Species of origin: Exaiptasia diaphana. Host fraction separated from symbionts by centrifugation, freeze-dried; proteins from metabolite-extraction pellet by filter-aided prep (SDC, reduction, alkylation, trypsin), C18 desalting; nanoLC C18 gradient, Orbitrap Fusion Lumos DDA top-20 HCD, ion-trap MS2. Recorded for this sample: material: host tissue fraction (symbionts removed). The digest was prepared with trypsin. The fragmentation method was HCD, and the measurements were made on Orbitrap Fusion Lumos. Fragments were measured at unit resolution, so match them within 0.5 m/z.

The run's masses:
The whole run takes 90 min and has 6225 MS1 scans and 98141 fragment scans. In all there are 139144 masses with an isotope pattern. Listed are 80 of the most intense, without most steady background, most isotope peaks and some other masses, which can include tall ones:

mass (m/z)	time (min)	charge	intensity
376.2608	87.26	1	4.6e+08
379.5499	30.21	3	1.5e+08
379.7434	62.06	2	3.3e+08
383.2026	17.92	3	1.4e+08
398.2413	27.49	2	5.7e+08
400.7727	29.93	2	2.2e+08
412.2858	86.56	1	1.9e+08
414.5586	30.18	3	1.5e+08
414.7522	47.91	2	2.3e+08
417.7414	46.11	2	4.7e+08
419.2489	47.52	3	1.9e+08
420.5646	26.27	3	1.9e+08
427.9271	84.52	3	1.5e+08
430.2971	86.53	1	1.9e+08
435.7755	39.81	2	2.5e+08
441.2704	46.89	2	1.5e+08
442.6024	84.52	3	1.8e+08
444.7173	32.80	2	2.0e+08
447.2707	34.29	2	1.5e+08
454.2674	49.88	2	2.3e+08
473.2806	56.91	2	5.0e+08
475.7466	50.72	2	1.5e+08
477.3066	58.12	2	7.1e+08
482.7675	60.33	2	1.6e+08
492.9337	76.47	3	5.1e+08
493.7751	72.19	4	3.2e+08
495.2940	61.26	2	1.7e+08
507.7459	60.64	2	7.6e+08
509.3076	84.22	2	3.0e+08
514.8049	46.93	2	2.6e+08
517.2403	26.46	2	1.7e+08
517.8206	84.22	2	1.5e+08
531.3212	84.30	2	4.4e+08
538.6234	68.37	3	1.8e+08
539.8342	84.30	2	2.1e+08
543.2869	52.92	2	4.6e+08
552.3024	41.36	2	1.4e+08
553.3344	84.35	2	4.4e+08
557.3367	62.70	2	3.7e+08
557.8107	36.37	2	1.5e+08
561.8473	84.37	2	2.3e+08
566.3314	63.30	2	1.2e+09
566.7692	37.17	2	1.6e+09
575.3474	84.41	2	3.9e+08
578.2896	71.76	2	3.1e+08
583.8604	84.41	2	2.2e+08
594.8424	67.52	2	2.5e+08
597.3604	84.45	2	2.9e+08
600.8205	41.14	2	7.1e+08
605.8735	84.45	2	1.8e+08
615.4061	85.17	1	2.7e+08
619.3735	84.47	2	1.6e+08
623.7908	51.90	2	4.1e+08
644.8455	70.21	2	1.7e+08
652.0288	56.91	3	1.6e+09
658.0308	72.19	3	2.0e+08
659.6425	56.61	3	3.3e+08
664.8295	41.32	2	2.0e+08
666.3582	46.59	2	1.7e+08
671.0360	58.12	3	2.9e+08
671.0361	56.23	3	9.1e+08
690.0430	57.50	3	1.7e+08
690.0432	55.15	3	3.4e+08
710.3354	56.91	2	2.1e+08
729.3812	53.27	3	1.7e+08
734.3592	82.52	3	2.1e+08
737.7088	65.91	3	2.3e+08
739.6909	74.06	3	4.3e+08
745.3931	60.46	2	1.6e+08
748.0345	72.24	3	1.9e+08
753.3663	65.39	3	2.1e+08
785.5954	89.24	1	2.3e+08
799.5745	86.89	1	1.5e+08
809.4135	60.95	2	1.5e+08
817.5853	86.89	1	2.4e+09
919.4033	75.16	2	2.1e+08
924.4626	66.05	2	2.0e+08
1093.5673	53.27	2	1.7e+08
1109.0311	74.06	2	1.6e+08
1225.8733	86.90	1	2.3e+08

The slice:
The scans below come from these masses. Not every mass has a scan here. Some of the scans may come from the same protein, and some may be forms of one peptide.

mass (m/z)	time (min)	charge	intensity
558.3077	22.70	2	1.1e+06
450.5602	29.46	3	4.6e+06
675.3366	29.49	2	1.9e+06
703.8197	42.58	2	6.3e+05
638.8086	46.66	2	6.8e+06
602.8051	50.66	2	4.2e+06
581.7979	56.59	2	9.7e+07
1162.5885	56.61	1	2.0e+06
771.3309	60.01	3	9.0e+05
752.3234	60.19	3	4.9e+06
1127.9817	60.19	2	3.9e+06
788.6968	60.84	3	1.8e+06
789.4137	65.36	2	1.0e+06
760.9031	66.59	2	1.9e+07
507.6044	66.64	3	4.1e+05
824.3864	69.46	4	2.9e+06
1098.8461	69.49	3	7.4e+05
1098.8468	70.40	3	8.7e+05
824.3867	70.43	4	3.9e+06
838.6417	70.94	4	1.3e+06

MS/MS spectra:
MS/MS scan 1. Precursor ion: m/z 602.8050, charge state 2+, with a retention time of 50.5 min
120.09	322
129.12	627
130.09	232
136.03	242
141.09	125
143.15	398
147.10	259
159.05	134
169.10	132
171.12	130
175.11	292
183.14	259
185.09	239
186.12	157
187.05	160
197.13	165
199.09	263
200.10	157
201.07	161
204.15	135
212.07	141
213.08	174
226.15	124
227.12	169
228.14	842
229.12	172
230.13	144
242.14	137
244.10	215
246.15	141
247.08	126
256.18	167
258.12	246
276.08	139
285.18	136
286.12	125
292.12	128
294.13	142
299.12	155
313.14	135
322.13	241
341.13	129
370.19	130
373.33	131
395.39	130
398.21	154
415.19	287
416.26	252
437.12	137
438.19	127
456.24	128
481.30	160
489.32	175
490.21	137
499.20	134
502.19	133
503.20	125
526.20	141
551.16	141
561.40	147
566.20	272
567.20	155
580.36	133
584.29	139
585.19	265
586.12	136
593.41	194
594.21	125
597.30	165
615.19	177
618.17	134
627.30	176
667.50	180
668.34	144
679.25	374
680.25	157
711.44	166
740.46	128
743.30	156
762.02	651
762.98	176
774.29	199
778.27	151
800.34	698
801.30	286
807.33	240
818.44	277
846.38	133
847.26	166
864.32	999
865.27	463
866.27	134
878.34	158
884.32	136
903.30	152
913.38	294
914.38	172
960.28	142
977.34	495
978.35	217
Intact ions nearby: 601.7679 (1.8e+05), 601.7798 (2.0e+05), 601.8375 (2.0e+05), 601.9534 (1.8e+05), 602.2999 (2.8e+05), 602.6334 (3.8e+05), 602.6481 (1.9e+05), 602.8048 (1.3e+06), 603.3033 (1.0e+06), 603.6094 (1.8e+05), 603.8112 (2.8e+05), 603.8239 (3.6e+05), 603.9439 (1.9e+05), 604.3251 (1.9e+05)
Labelled peaks:
175.11 y1
322.13 y2
437.12 y3
566.20 y4
679.25 y5
807.33 y6
864.32 y7
977.34 y8
129.12 b2
228.14 b3
341.13 b4
398.21 b5
526.20 b6
846.38 y7-18
680.25 y5 isotope
865.27 y7 isotope
978.35 y8 isotope
Candidates, best first:
  AGVLGQLEDM[+15.9949]R [99%]
From: Myosin heavy chain (A0A913XA98)

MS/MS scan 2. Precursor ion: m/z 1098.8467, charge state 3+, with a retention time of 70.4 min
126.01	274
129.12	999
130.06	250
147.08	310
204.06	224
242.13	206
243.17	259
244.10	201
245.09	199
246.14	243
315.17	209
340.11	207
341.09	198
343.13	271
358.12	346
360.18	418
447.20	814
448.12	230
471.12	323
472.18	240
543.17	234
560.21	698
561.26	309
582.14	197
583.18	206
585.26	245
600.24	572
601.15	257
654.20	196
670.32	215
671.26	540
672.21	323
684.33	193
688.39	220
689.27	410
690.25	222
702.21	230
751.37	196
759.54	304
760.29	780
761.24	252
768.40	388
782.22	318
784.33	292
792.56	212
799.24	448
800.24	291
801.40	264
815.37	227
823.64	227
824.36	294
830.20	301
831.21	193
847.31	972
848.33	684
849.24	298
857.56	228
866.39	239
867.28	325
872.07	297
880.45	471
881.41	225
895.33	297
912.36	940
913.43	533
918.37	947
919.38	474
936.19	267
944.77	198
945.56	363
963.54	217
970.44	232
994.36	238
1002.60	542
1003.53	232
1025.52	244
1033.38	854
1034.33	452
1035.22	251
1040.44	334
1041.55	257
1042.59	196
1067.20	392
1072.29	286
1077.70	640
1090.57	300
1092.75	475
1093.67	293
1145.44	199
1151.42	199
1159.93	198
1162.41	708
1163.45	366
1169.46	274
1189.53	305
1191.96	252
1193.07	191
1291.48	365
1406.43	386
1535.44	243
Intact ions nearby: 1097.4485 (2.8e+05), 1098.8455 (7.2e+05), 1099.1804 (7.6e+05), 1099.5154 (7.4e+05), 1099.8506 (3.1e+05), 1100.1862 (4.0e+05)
Labelled peaks:
147.08 y1
246.14 y2
360.18 y3
447.20 y4
560.21 y5
689.27 y6
760.29 y7
847.31 y8
918.37 y9
1033.38 y10
1162.41 y11
1291.48 y12
1406.43 y13
1535.44 y14
768.40 y14^2
1191.96 y21^2
243.17 b2
358.12 b3
471.12 b4
600.24 b5
671.26 b6
799.24 b7
912.36 b8
1040.44 b9
1169.46 b10
585.26 b10^2
702.21 b12^2
823.64 b14^2
880.45 b15^2
944.77 b16^2
1002.60 b17^2
1067.20 b18^2
343.13 y3-17
543.17 y5-17
1145.44 y11-17
340.11 b3-18
582.14 b5-18
583.18 b5-17
654.20 b6-17
782.22 b7-17
895.33 b8-17
1151.42 b10-18
1092.75 precursor-18^3
448.12 y4 isotope
561.26 y5 isotope
601.15 b5 isotope
690.25 y6 isotope
761.24 y7 isotope
800.24 b7 isotope
848.33 y8 isotope
913.43 b8 isotope
919.38 y9 isotope
1034.33 y10 isotope
1041.55 b9 isotope
1163.45 y11 isotope
Candidates, best first:
  KNDLEAQLKEM[+15.9949]SDQLEDEEDASAELSNVK [99%]
From: Myosin heavy chain (A0A913XA98)

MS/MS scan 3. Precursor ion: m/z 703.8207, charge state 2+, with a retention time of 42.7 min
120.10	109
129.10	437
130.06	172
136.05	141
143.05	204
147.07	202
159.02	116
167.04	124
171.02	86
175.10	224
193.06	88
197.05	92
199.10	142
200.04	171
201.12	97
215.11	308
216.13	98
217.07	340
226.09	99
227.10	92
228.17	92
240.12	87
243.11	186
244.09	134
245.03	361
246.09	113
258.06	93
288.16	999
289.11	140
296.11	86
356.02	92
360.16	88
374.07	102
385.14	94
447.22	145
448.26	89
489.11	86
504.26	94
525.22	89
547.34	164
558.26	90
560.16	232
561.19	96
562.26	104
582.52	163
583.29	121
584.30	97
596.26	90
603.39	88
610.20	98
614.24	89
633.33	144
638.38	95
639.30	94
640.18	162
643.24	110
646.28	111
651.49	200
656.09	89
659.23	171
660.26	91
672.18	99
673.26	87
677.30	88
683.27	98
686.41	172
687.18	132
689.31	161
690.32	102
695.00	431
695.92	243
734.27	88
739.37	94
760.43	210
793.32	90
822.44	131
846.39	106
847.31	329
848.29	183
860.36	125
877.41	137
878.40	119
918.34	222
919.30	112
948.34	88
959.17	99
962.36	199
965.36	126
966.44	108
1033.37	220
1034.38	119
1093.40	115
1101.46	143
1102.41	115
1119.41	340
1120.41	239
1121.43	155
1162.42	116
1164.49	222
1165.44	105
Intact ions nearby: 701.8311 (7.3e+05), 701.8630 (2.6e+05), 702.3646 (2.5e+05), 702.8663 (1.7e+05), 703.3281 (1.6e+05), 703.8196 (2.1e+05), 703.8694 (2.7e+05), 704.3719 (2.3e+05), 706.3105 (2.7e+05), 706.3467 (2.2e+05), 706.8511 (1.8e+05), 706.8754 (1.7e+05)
Relative to scan 2, the neutral mass is about 1887.89 Da lighter. Recurring here: scan 2's y3, y4, y6, y7, y8, y9, y10 and y11.
Labelled peaks:
147.07 y1
360.16 y3
447.22 y4
689.31 y6
760.43 y7
847.31 y8
918.34 y9
1033.37 y10
1162.42 y11
245.03 b2
374.07 b3
489.11 b4
129.10 y1-18
356.02 b3-18
217.07 a2
560.16 b5 or y5
695.00 precursor-18^2
848.29 y8 isotope
919.30 y9 isotope
1034.38 y10 isotope
Candidates, best first:
  DEEDASAELSNVK [99%]
From: Myosin heavy chain (A0A913XA98)

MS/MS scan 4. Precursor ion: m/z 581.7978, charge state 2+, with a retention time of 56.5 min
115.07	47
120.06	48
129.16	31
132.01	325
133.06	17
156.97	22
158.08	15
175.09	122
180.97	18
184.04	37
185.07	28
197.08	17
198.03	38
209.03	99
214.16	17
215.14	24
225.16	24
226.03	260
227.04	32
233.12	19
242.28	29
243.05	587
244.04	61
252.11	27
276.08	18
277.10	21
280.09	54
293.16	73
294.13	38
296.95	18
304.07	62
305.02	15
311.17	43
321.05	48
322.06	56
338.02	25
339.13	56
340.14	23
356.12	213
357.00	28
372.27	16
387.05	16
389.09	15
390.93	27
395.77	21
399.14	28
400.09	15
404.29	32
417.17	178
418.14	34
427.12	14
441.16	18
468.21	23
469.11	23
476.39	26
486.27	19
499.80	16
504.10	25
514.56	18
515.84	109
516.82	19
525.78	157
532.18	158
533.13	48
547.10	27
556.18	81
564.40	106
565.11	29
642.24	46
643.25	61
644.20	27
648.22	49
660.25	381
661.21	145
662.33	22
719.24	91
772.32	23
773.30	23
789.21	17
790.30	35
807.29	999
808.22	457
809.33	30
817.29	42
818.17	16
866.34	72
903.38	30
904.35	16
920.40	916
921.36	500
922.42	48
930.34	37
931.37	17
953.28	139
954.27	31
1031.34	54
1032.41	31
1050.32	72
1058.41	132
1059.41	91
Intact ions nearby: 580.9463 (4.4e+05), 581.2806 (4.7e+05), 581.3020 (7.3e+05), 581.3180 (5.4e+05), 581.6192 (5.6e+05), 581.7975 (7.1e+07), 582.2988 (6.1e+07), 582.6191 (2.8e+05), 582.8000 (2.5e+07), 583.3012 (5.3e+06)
Labelled peaks:
175.09 y1
304.07 y2
417.17 y3
532.18 y4
660.25 y5
807.29 y6
920.40 y7
243.05 b2
356.12 b3
399.14 y3-18
642.24 y5-18
643.25 y5-17
790.30 y6-17
903.38 y7-17
515.84 y8-18^2
226.03 b2-17
338.02 b3-18
339.13 b3-17
215.14 a2
120.06 Imm-F
357.00 b3 isotope
418.14 y3 isotope
533.13 y4 isotope
644.20 y5-17 isotope
661.21 y5 isotope
808.22 y6 isotope
904.35 y7-17 isotope
921.36 y7 isotope
Candidates, best first:
  NQLFQDLER [99%]
From: Myosin heavy chain (A0A913XA98)

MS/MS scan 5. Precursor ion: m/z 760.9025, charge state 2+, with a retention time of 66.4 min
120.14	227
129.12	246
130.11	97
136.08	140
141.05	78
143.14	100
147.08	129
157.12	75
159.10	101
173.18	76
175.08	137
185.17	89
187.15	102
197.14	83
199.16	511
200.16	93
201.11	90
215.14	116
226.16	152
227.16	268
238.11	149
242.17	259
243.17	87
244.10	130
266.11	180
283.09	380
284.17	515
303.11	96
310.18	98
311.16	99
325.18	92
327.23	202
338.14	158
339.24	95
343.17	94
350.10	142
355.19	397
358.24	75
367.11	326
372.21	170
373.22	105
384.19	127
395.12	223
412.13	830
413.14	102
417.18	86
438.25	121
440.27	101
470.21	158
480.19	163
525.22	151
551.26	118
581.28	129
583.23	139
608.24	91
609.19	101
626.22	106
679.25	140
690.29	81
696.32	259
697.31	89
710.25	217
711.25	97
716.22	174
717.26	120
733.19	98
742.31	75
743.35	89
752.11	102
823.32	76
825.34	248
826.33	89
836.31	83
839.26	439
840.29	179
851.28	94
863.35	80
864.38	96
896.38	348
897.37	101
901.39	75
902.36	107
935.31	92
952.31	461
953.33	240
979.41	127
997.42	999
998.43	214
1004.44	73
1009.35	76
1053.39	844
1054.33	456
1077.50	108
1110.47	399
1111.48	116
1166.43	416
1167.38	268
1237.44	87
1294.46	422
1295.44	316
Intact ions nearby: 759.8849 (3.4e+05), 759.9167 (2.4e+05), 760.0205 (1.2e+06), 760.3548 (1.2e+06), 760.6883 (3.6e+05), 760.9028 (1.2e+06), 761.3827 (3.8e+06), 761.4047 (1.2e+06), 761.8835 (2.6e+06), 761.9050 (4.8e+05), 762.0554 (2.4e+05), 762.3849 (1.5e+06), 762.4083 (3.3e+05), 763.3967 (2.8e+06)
Labelled peaks:
175.08 y1
338.14 y2
581.28 y4
710.25 y5
839.26 y6
952.31 y7
1053.39 y8
1166.43 y9
1237.44 y10
1294.46 y11
227.16 b2
284.17 b3
355.19 b4
157.12 y1-18
935.31 y7-17
266.11 b3-18
551.26 b6-18
199.16 a2
327.23 a4
440.27 a5
136.08 Imm-Y
711.25 y5 isotope
840.29 y6 isotope
953.33 y7 isotope
1054.33 y8 isotope
1167.38 y9 isotope
1295.44 y11 isotope
Candidates, best first:
  LLGALTLEENEYR [99%]
From: Myosin heavy chain (A0A913XA98)

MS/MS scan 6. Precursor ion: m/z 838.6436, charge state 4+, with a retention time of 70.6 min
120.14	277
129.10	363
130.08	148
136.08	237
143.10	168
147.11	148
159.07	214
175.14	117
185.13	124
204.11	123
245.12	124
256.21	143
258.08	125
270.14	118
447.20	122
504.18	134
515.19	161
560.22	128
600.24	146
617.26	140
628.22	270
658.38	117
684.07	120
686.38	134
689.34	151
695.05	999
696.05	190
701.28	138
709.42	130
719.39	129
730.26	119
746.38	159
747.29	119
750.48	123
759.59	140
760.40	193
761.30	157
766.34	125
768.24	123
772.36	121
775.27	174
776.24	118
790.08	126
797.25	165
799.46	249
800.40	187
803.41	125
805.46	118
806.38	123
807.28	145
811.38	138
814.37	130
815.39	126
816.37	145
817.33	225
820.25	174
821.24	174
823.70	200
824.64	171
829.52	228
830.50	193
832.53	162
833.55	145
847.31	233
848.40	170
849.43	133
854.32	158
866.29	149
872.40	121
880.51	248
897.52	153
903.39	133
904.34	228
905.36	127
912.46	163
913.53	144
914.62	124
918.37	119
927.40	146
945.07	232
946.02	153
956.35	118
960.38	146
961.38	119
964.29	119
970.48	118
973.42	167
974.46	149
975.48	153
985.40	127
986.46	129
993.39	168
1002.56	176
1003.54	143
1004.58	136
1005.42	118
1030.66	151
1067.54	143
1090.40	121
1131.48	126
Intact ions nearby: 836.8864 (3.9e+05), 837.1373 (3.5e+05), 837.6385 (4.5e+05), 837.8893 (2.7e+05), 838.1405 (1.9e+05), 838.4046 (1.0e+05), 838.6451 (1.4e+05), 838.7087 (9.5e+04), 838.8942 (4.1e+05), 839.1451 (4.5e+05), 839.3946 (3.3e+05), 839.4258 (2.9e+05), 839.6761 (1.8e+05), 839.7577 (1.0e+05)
Labelled peaks:
147.11 y1
447.20 y4
560.22 y5
689.34 y6
760.40 y7
847.31 y8
918.37 y9
1090.40 y10
600.24 b5
799.46 b7
912.46 b8
880.51 b15^2
945.07 b16^2
1002.56 b17^2
1131.48 b19^2
129.10 y1-18
Candidates, best first:
  KNDLEAQLKEM[+15.9949]SDQLEDEED[+57.0215]ASAELSNVK [35%]
  KNDLEAQLKEM[+15.9949]SDQLEDEEDASAE[+57.0215]LSNVK [10%]
  KNDLEAQLKEM[+15.9949]SDQLEDEE[+57.0215]DASAELSNVK [5%]
  KNDLEAQLKEM[+15.9949]SDQLEDE[+57.0215]EDASAELSNVK [5%]
  other [45%]
From: Myosin heavy chain (A0A913XA98), if the peptide is right

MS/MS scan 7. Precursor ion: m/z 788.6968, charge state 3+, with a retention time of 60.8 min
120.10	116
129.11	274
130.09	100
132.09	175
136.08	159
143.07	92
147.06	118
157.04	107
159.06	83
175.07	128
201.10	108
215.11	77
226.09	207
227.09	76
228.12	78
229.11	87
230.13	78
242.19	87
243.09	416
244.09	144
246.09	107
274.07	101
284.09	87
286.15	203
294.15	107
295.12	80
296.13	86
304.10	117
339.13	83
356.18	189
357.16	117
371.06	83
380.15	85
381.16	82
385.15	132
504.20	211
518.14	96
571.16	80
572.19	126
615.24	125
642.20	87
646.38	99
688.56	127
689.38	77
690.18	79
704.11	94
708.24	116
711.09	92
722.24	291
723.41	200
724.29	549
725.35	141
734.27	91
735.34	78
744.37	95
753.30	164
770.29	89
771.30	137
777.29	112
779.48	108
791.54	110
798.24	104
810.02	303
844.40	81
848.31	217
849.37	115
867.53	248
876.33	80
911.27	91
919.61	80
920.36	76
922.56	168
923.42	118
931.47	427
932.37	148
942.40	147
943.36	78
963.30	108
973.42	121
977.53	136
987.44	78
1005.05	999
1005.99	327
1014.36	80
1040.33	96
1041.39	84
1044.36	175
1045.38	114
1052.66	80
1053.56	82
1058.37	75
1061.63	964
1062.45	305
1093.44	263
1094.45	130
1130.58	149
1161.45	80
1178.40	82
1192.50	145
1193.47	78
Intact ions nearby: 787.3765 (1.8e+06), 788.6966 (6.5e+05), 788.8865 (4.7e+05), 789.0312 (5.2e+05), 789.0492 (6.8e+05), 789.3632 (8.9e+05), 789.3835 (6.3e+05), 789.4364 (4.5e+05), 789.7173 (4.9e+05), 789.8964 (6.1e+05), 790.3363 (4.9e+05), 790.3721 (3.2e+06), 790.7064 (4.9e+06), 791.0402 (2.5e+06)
Compared with scan 4, the neutral mass is about 1201.49 Da heavier. Shared peaks include scan 4's b2, b3, y1 and y2.
Labelled peaks:
175.07 y1
304.10 y2
504.20 y4
690.18 y6
777.29 y7
848.31 y8
963.30 y9
753.30 y13^2
810.02 y14^2
867.53 y15^2
931.47 y16^2
1005.05 y17^2
1061.63 y18^2
243.09 b2
356.18 b3
157.04 y1-18
286.15 y2-18
226.09 b2-17
339.13 b3-17
215.11 a2
120.10 Imm-F
849.37 y8 isotope
Candidates, best first:
  NQLFQDLEREQDASADAEER [99%]
From: Myosin heavy chain (A0A913XA98)

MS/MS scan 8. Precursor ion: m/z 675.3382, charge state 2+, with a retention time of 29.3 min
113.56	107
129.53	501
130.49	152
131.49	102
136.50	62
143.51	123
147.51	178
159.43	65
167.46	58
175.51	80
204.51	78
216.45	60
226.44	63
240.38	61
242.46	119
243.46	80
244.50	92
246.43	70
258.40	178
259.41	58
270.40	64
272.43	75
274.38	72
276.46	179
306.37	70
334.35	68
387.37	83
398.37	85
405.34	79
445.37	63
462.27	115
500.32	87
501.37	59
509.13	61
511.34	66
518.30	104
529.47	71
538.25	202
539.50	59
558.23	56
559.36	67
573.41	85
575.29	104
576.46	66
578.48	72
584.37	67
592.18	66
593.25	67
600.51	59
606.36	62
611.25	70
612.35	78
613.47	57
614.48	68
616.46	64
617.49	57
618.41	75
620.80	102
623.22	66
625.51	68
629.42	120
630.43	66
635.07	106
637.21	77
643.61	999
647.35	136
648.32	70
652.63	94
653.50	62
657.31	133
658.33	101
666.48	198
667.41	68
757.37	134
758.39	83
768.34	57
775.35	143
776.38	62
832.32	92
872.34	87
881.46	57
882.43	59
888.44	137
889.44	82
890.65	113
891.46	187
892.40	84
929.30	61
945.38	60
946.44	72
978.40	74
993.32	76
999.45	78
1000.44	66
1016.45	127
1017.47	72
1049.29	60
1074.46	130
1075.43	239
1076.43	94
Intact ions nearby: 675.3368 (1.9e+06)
Labelled peaks:
405.34 y3
518.30 y4
647.35 y5
775.35 y6
888.44 y7
1016.45 y8
573.41 y9^2
462.27 b3
575.29 b4
832.32 b6
945.38 b7
1074.46 b8
629.42 y5-18
757.37 y6-18
558.23 b4-17
666.48 precursor-18^2
648.32 y5 isotope
758.39 y6-18 isotope
776.38 y6 isotope
889.44 y7 isotope
1017.47 y8 isotope
Candidates, best first:
  [+57.0215]-M[+15.9949]EQLKEIEEK [85%]
  other [15%]
From: Myosin heavy chain (A0A913XA98)

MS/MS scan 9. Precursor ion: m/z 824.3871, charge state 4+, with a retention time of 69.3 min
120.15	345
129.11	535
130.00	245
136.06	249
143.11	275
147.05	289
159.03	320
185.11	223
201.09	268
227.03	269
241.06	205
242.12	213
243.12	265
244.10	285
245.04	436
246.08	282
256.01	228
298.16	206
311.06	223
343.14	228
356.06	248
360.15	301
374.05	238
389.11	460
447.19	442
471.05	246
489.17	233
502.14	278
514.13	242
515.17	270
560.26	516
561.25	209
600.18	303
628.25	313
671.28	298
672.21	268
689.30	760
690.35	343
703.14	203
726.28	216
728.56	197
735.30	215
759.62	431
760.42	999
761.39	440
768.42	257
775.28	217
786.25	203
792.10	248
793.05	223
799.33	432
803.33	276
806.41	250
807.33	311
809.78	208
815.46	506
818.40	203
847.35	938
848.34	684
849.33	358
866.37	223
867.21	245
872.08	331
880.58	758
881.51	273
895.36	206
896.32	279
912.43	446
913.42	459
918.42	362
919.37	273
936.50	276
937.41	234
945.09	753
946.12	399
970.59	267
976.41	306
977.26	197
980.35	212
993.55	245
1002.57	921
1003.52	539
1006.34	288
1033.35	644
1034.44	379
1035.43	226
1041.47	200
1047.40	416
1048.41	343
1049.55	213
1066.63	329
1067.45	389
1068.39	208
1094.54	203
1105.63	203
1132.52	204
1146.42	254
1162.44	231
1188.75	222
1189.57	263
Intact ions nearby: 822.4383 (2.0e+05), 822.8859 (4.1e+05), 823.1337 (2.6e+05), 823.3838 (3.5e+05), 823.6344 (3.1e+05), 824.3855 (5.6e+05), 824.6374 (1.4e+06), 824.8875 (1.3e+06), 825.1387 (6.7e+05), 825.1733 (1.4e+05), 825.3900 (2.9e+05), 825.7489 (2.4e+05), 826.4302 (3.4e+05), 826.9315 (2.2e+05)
The same neutral mass as scan 2, in a different charge state. Shared peaks include that scan's y5, y6, y7, y8, y9, y10, y11 and y14^2.
Labelled peaks:
147.05 y1
246.08 y2
360.15 y3
447.19 y4
560.26 y5
689.30 y6
760.42 y7
847.35 y8
918.42 y9
1033.35 y10
1162.44 y11
768.42 y14^2
243.12 b2
600.18 b5
671.28 b6
799.33 b7
912.43 b8
880.58 b15^2
945.09 b16^2
1002.57 b17^2
1067.45 b18^2
343.14 y3-17
895.36 b8-17
993.55 b17-18^2
561.25 y5 isotope
690.35 y6 isotope
761.39 y7 isotope
919.37 y9 isotope
1034.44 y10 isotope
Candidates, best first:
  KNDLEAQLKEM[+15.9949]SDQLEDEEDASAELSNVK [99%]
From: Myosin heavy chain (A0A913XA98)

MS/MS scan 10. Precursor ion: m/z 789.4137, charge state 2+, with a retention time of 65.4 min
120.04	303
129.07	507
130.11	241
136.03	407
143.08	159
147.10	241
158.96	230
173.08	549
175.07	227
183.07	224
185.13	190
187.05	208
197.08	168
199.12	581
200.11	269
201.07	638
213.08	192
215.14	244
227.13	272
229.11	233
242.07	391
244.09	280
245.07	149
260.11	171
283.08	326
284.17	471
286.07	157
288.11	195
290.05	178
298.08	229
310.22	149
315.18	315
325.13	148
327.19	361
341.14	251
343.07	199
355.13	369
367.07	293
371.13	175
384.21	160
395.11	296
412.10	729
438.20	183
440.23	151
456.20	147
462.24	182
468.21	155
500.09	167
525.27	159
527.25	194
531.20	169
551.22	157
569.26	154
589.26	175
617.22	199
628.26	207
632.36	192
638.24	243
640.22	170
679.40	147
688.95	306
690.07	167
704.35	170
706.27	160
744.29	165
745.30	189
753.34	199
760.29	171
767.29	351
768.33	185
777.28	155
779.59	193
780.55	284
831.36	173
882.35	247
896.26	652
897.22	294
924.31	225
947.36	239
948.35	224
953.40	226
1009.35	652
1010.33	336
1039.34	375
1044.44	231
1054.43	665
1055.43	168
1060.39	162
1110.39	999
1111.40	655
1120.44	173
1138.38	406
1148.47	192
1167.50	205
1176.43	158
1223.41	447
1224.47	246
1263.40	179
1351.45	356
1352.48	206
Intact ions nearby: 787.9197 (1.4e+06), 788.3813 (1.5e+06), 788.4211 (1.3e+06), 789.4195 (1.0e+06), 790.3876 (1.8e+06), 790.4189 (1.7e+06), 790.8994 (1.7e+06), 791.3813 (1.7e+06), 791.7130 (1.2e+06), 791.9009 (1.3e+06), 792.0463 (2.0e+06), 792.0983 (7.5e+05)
Relative to scan 5, the neutral mass is about 57.02 Da heavier. Recurring here: that scan's b2, b3, b4 and y1. Shifted by that mass: that scan's y4 to 638.24, y5 to 767.29, y6 to 896.26, y7 to 1009.35, y8 to 1110.39.
Labelled peaks:
175.07 y1
638.24 y4
767.29 y5
896.26 y6
1009.35 y7
1110.39 y8
1223.41 y9
1351.45 y11
227.13 b2
284.17 b3
355.13 b4
468.21 b5
569.26 b6
1054.43 b10
551.22 b6-18
199.12 a2
440.23 a5
780.55 precursor-18^2
136.03 Imm-Y
768.33 y5 isotope
897.22 y6 isotope
1010.33 y7 isotope
1055.43 b10 isotope
1111.40 y8 isotope
1224.47 y9 isotope
1352.48 y11 isotope
Candidates, best first:
  LLGALTLEENE[+57.0215]YR [55%]
  other [45%]
From: Myosin heavy chain (A0A913XA98), if the peptide is right

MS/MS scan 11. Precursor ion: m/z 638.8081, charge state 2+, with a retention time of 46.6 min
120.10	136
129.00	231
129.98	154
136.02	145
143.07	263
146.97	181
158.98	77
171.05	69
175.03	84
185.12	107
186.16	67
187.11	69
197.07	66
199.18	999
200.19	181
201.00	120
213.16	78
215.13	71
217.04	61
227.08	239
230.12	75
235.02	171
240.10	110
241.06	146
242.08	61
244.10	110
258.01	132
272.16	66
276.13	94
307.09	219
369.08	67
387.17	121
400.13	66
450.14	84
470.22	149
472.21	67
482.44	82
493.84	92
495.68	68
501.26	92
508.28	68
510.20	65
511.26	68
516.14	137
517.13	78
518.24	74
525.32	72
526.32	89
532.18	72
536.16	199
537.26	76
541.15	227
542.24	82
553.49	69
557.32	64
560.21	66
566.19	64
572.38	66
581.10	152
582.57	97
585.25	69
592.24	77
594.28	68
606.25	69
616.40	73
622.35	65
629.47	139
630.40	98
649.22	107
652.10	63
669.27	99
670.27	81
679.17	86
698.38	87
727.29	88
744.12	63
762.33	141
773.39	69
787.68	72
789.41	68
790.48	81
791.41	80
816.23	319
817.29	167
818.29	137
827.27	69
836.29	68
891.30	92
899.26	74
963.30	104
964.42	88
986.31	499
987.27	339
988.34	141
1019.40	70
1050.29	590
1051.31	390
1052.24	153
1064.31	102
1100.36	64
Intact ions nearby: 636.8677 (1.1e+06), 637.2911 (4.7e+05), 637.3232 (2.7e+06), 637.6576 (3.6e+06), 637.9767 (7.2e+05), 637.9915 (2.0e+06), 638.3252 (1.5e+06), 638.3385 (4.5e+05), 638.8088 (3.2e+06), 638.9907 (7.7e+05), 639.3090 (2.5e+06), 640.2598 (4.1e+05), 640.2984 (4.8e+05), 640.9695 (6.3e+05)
Labelled peaks:
146.97 y1
307.09 y2
470.22 y3
541.15 y4
669.27 y5
816.23 y6
963.30 y7
1050.29 y8
227.08 b2
129.00 y1-18
652.10 y5-17
789.41 b7-18
199.18 a2
120.10 Imm-F
136.02 Imm-Y
542.24 y4 isotope
817.29 y6 isotope
1051.31 y8 isotope
Candidates, best first:
  IISM[+15.9949]FQAYC[+57.0215]K [99%]
From: Myosin heavy chain (A0A913XA98)

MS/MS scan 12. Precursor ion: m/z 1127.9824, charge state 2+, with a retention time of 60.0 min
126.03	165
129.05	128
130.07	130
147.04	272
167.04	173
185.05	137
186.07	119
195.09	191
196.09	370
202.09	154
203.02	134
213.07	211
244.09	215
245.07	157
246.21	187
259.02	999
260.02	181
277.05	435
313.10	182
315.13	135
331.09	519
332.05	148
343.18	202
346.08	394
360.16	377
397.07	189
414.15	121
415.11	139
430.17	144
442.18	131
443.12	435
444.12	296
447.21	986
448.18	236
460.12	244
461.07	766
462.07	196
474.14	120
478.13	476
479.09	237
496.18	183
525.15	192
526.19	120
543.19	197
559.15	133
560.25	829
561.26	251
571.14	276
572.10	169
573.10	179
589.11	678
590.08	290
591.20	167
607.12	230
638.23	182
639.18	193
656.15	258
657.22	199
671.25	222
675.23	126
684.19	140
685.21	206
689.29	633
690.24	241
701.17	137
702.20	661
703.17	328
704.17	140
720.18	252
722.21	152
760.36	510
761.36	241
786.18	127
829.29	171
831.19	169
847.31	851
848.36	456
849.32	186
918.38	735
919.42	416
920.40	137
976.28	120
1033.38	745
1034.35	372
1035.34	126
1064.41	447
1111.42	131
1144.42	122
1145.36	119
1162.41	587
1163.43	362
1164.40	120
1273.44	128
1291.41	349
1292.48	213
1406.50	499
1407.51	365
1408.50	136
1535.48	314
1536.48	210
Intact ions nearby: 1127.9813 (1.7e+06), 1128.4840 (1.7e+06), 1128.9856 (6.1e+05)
Compared with scan 2, the neutral mass is about 1039.57 Da lighter. Recurring here: that scan's y7, y8, y9, y10, y11, y12, y13 and y14.
Labelled peaks:
147.04 y1
246.21 y2
360.16 y3
447.21 y4
560.25 y5
689.29 y6
760.36 y7
847.31 y8
918.38 y9
1033.38 y10
1162.41 y11
1291.41 y12
1406.50 y13
1535.48 y14
277.05 b2
479.09 b4
607.12 b5
720.18 b6
129.05 y1-18
430.17 y4-17
543.19 y5-17
671.25 y6-18
1144.42 y11-18
259.02 b2-18
346.08 b3-18
461.07 b4-18
589.11 b5-18
702.20 b6-18
831.19 b7-18
448.18 y4 isotope
462.07 b4-18 isotope
561.26 y5 isotope
690.24 y6 isotope
703.17 b6-18 isotope
761.36 y7 isotope
848.36 y8 isotope
919.42 y9 isotope
1034.35 y10 isotope
1163.43 y11 isotope
1292.48 y12 isotope
1407.51 y13 isotope
1536.48 y14 isotope
Candidates, best first:
  EM[+15.9949]SDQLEDEEDASAELSNVK [99%]
From: Myosin heavy chain (A0A913XA98)

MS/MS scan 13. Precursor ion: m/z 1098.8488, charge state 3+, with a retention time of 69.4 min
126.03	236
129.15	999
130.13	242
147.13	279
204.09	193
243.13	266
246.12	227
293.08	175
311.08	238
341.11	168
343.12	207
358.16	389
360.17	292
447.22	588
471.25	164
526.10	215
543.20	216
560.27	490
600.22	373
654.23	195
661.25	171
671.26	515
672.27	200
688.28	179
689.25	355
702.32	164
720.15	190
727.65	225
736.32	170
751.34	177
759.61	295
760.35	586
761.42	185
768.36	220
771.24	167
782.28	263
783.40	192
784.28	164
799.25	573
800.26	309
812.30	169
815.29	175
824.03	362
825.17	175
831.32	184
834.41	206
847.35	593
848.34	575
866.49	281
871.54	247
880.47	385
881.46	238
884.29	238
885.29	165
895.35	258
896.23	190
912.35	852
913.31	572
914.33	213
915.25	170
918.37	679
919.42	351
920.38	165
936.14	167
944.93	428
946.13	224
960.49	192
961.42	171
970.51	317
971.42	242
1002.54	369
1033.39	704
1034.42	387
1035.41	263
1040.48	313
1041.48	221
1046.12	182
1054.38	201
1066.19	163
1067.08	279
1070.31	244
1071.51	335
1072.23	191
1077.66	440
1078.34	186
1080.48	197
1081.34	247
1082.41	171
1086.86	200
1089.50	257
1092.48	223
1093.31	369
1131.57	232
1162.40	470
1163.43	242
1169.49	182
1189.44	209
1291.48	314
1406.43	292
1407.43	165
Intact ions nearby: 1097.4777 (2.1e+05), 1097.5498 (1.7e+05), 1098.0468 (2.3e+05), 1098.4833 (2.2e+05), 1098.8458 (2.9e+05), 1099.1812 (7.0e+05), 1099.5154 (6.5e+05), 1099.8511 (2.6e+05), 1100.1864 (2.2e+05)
Same neutral mass as scan 9, in a different charge state and at about the same time. Shared peaks include that scan's y5, y6, y7, y8, y9, y10, y11 and y14^2.
Labelled peaks:
147.13 y1
246.12 y2
360.17 y3
447.22 y4
560.27 y5
689.25 y6
760.35 y7
847.35 y8
918.37 y9
1033.39 y10
1162.40 y11
1291.48 y12
1406.43 y13
768.36 y14^2
243.13 b2
358.16 b3
471.25 b4
600.22 b5
671.26 b6
799.25 b7
912.35 b8
1040.48 b9
1169.49 b10
702.32 b12^2
824.03 b14^2
880.47 b15^2
944.93 b16^2
1002.54 b17^2
1067.08 b18^2
1131.57 b19^2
1189.44 b20^2
343.12 y3-17
543.20 y5-17
654.23 b6-17
782.28 b7-17
895.35 b8-17
761.42 y7 isotope
800.26 b7 isotope
896.23 b8-17 isotope
913.31 b8 isotope
919.42 y9 isotope
1034.42 y10 isotope
1041.48 b9 isotope
1163.43 y11 isotope
1407.43 y13 isotope
Candidates, best first:
  KNDLEAQLKEM[+15.9949]SDQLEDEEDASAELSNVK [99%]
From: Myosin heavy chain (A0A913XA98)

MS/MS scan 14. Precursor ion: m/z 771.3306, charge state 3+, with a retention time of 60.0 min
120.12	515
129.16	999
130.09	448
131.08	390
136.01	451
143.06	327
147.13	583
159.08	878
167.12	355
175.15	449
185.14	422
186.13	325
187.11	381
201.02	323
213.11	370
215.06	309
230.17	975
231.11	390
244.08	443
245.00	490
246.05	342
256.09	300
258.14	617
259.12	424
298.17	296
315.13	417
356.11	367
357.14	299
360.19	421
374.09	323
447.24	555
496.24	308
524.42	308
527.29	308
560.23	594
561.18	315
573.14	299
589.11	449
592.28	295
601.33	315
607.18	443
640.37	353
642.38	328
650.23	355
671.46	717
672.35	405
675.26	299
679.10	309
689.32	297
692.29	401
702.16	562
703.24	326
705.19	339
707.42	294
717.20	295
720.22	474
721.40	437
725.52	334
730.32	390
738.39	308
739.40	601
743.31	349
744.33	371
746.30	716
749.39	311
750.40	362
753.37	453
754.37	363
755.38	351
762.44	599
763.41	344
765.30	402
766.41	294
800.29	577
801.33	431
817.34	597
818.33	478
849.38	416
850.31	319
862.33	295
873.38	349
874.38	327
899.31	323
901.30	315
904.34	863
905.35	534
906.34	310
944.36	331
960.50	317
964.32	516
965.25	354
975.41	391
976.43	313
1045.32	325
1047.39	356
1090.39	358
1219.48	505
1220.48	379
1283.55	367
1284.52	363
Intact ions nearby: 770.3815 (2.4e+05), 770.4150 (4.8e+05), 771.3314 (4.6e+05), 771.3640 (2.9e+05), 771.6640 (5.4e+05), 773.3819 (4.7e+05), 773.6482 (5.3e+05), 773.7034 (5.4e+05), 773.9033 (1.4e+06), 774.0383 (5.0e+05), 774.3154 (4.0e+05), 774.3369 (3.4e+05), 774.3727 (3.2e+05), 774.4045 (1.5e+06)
Relative to scan 12, the neutral mass is about 57.02 Da heavier. The peaks in common include scan 12's b5, b6, y1, y2, y3, y4 and y5. Moved by the same mass: that scan's y6 to 746.30, y7 to 817.34, y8 to 904.34, y9 to 975.41, y10 to 1090.39.
Labelled peaks:
147.13 y1
246.05 y2
360.19 y3
447.24 y4
560.23 y5
746.30 y6
817.34 y7
904.34 y8
975.41 y9
1090.39 y10
1219.48 y11
675.26 y12^2
607.18 b5
720.22 b6
964.32 b8
705.19 b12^2
765.30 precursor-18^3
905.35 y8 isotope
965.25 b8 isotope
1220.48 y11 isotope
Candidates, best first:
  EM[+15.9949]SDQLEDEEDASAE[+57.0215]LSNVK [80%]
  other [20%]
From: Myosin heavy chain (A0A913XA98), if the peptide is right

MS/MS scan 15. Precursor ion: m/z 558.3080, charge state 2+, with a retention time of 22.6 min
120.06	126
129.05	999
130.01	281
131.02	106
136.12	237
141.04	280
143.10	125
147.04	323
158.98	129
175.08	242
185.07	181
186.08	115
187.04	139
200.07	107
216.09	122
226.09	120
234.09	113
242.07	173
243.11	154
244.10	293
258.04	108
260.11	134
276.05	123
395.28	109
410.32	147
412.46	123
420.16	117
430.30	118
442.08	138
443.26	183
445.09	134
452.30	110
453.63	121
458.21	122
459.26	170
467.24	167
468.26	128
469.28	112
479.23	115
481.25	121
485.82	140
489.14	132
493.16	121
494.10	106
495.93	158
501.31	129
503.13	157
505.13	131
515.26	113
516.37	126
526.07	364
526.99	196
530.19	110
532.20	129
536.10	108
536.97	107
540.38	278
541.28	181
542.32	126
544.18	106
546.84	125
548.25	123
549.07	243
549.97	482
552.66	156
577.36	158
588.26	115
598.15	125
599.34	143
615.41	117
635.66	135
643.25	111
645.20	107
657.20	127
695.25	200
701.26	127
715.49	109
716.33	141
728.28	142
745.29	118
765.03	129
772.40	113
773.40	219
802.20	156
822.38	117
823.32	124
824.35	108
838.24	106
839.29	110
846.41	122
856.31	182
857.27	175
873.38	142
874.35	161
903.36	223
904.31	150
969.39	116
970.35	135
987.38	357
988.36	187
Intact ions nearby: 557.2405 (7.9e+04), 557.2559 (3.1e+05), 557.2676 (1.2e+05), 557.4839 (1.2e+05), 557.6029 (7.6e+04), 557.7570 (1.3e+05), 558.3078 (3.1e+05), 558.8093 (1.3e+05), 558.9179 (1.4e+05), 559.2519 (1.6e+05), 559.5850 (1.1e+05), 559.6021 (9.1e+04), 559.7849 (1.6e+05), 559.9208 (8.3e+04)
Labelled peaks:
147.04 y1
260.11 y2
459.26 y4
588.26 y5
701.26 y6
873.38 y7
987.38 y8
657.20 b5
728.28 b6
856.31 b7
969.39 b8
129.05 y1-18
242.07 y2-18
226.09 b2-17
839.29 b7-17
988.36 y8 isotope
Candidates, best first:
  KND[+57.0215]LEAQLK [65%]
  KNDLE[+57.0215]AQLK [10%]
  other [25%]
From: Myosin heavy chain (A0A913XA98), if the peptide is right

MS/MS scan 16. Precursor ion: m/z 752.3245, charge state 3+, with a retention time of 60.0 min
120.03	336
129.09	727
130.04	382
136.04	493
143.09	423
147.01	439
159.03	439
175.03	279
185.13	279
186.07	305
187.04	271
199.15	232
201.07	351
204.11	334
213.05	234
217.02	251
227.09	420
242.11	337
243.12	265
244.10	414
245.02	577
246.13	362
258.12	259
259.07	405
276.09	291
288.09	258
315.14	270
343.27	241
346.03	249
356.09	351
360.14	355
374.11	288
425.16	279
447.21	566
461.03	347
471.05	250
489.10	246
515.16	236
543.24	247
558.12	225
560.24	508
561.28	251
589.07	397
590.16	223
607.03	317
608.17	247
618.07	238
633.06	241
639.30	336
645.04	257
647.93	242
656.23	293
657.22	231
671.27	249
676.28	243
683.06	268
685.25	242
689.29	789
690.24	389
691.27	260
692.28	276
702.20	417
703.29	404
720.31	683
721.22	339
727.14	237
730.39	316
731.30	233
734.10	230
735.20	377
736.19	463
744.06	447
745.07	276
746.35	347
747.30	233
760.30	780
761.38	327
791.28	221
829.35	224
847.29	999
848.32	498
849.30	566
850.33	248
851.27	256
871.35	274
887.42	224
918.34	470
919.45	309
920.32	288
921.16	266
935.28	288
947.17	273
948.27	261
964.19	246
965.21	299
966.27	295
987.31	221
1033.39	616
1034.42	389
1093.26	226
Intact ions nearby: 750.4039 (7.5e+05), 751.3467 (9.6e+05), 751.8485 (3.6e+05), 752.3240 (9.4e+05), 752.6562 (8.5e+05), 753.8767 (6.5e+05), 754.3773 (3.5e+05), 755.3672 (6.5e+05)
The same neutral mass as scan 12, at another charge and at about the same time. The peaks in common include that scan's y3, y4, y5, y6, y7, y8, y9 and y10.
Labelled peaks:
147.01 y1
246.13 y2
360.14 y3
447.21 y4
560.24 y5
689.29 y6
760.30 y7
847.29 y8
918.34 y9
1033.39 y10
607.03 b5
720.31 b6
849.30 b7
964.19 b8
1093.26 b9
543.24 y5-17
671.27 y6-18
829.35 y8-18
346.03 b3-18
461.03 b4-18
589.07 b5-18
702.20 b6-18
746.35 precursor-18^3
561.28 y5 isotope
690.24 y6 isotope
721.22 b6 isotope
761.38 y7 isotope
850.33 b7 isotope
919.45 y9 isotope
1034.42 y10 isotope
Candidates, best first:
  EM[+15.9949]SDQLEDEEDASAELSNVK [99%]
From: Myosin heavy chain (A0A913XA98)

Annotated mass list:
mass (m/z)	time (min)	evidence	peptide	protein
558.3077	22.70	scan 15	KND[+57.0215]LEAQLK (uncertain)	Myosin heavy chain (A0A913XA98), if the peptide is right
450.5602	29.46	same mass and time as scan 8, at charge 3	[+57.0215]-M[+15.9949]EQLKEIEEK	Myosin heavy chain (A0A913XA98)
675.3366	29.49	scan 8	[+57.0215]-M[+15.9949]EQLKEIEEK	Myosin heavy chain (A0A913XA98)
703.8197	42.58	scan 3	DEEDASAELSNVK	Myosin heavy chain (A0A913XA98)
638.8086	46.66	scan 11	IISM[+15.9949]FQAYC[+57.0215]K	Myosin heavy chain (A0A913XA98)
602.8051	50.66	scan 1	AGVLGQLEDM[+15.9949]R	Myosin heavy chain (A0A913XA98)
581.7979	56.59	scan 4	NQLFQDLER	Myosin heavy chain (A0A913XA98)
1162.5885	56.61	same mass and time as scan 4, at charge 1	NQLFQDLER	Myosin heavy chain (A0A913XA98)
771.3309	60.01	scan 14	EM[+15.9949]SDQLEDEEDASAE[+57.0215]LSNVK (uncertain)	Myosin heavy chain (A0A913XA98), if the peptide is right
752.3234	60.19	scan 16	EM[+15.9949]SDQLEDEEDASAELSNVK	Myosin heavy chain (A0A913XA98)
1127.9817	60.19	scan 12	EM[+15.9949]SDQLEDEEDASAELSNVK	Myosin heavy chain (A0A913XA98)
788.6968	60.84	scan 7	NQLFQDLEREQDASADAEER	Myosin heavy chain (A0A913XA98)
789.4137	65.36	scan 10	LLGALTLEENE[+57.0215]YR (uncertain)	Myosin heavy chain (A0A913XA98), if the peptide is right
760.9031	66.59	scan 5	LLGALTLEENEYR	Myosin heavy chain (A0A913XA98)
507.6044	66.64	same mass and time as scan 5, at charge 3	LLGALTLEENEYR	Myosin heavy chain (A0A913XA98)
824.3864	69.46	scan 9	KNDLEAQLKEM[+15.9949]SDQLEDEEDASAELSNVK	Myosin heavy chain (A0A913XA98)
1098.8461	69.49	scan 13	KNDLEAQLKEM[+15.9949]SDQLEDEEDASAELSNVK	Myosin heavy chain (A0A913XA98)
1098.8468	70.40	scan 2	KNDLEAQLKEM[+15.9949]SDQLEDEEDASAELSNVK	Myosin heavy chain (A0A913XA98)
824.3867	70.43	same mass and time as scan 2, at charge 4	KNDLEAQLKEM[+15.9949]SDQLEDEEDASAELSNVK	Myosin heavy chain (A0A913XA98)
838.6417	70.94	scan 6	KNDLEAQLKEM[+15.9949]SDQLEDEED[+57.0215]ASAELSNVK (only a guess)	Myosin heavy chain (A0A913XA98), if the peptide is right

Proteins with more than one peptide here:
- Scans 1, 2, 3, 4, 5, 7, 8, 9, 11, 12, 13 and 16: 9 peptides of Myosin heavy chain (A0A913XA98). These scans cover residues 731-743, 753-763, 770-779, 839-848, 871-890 and 898-926 of its 1944 residues. Scans 6, 10, 14 and 15 may belong here too.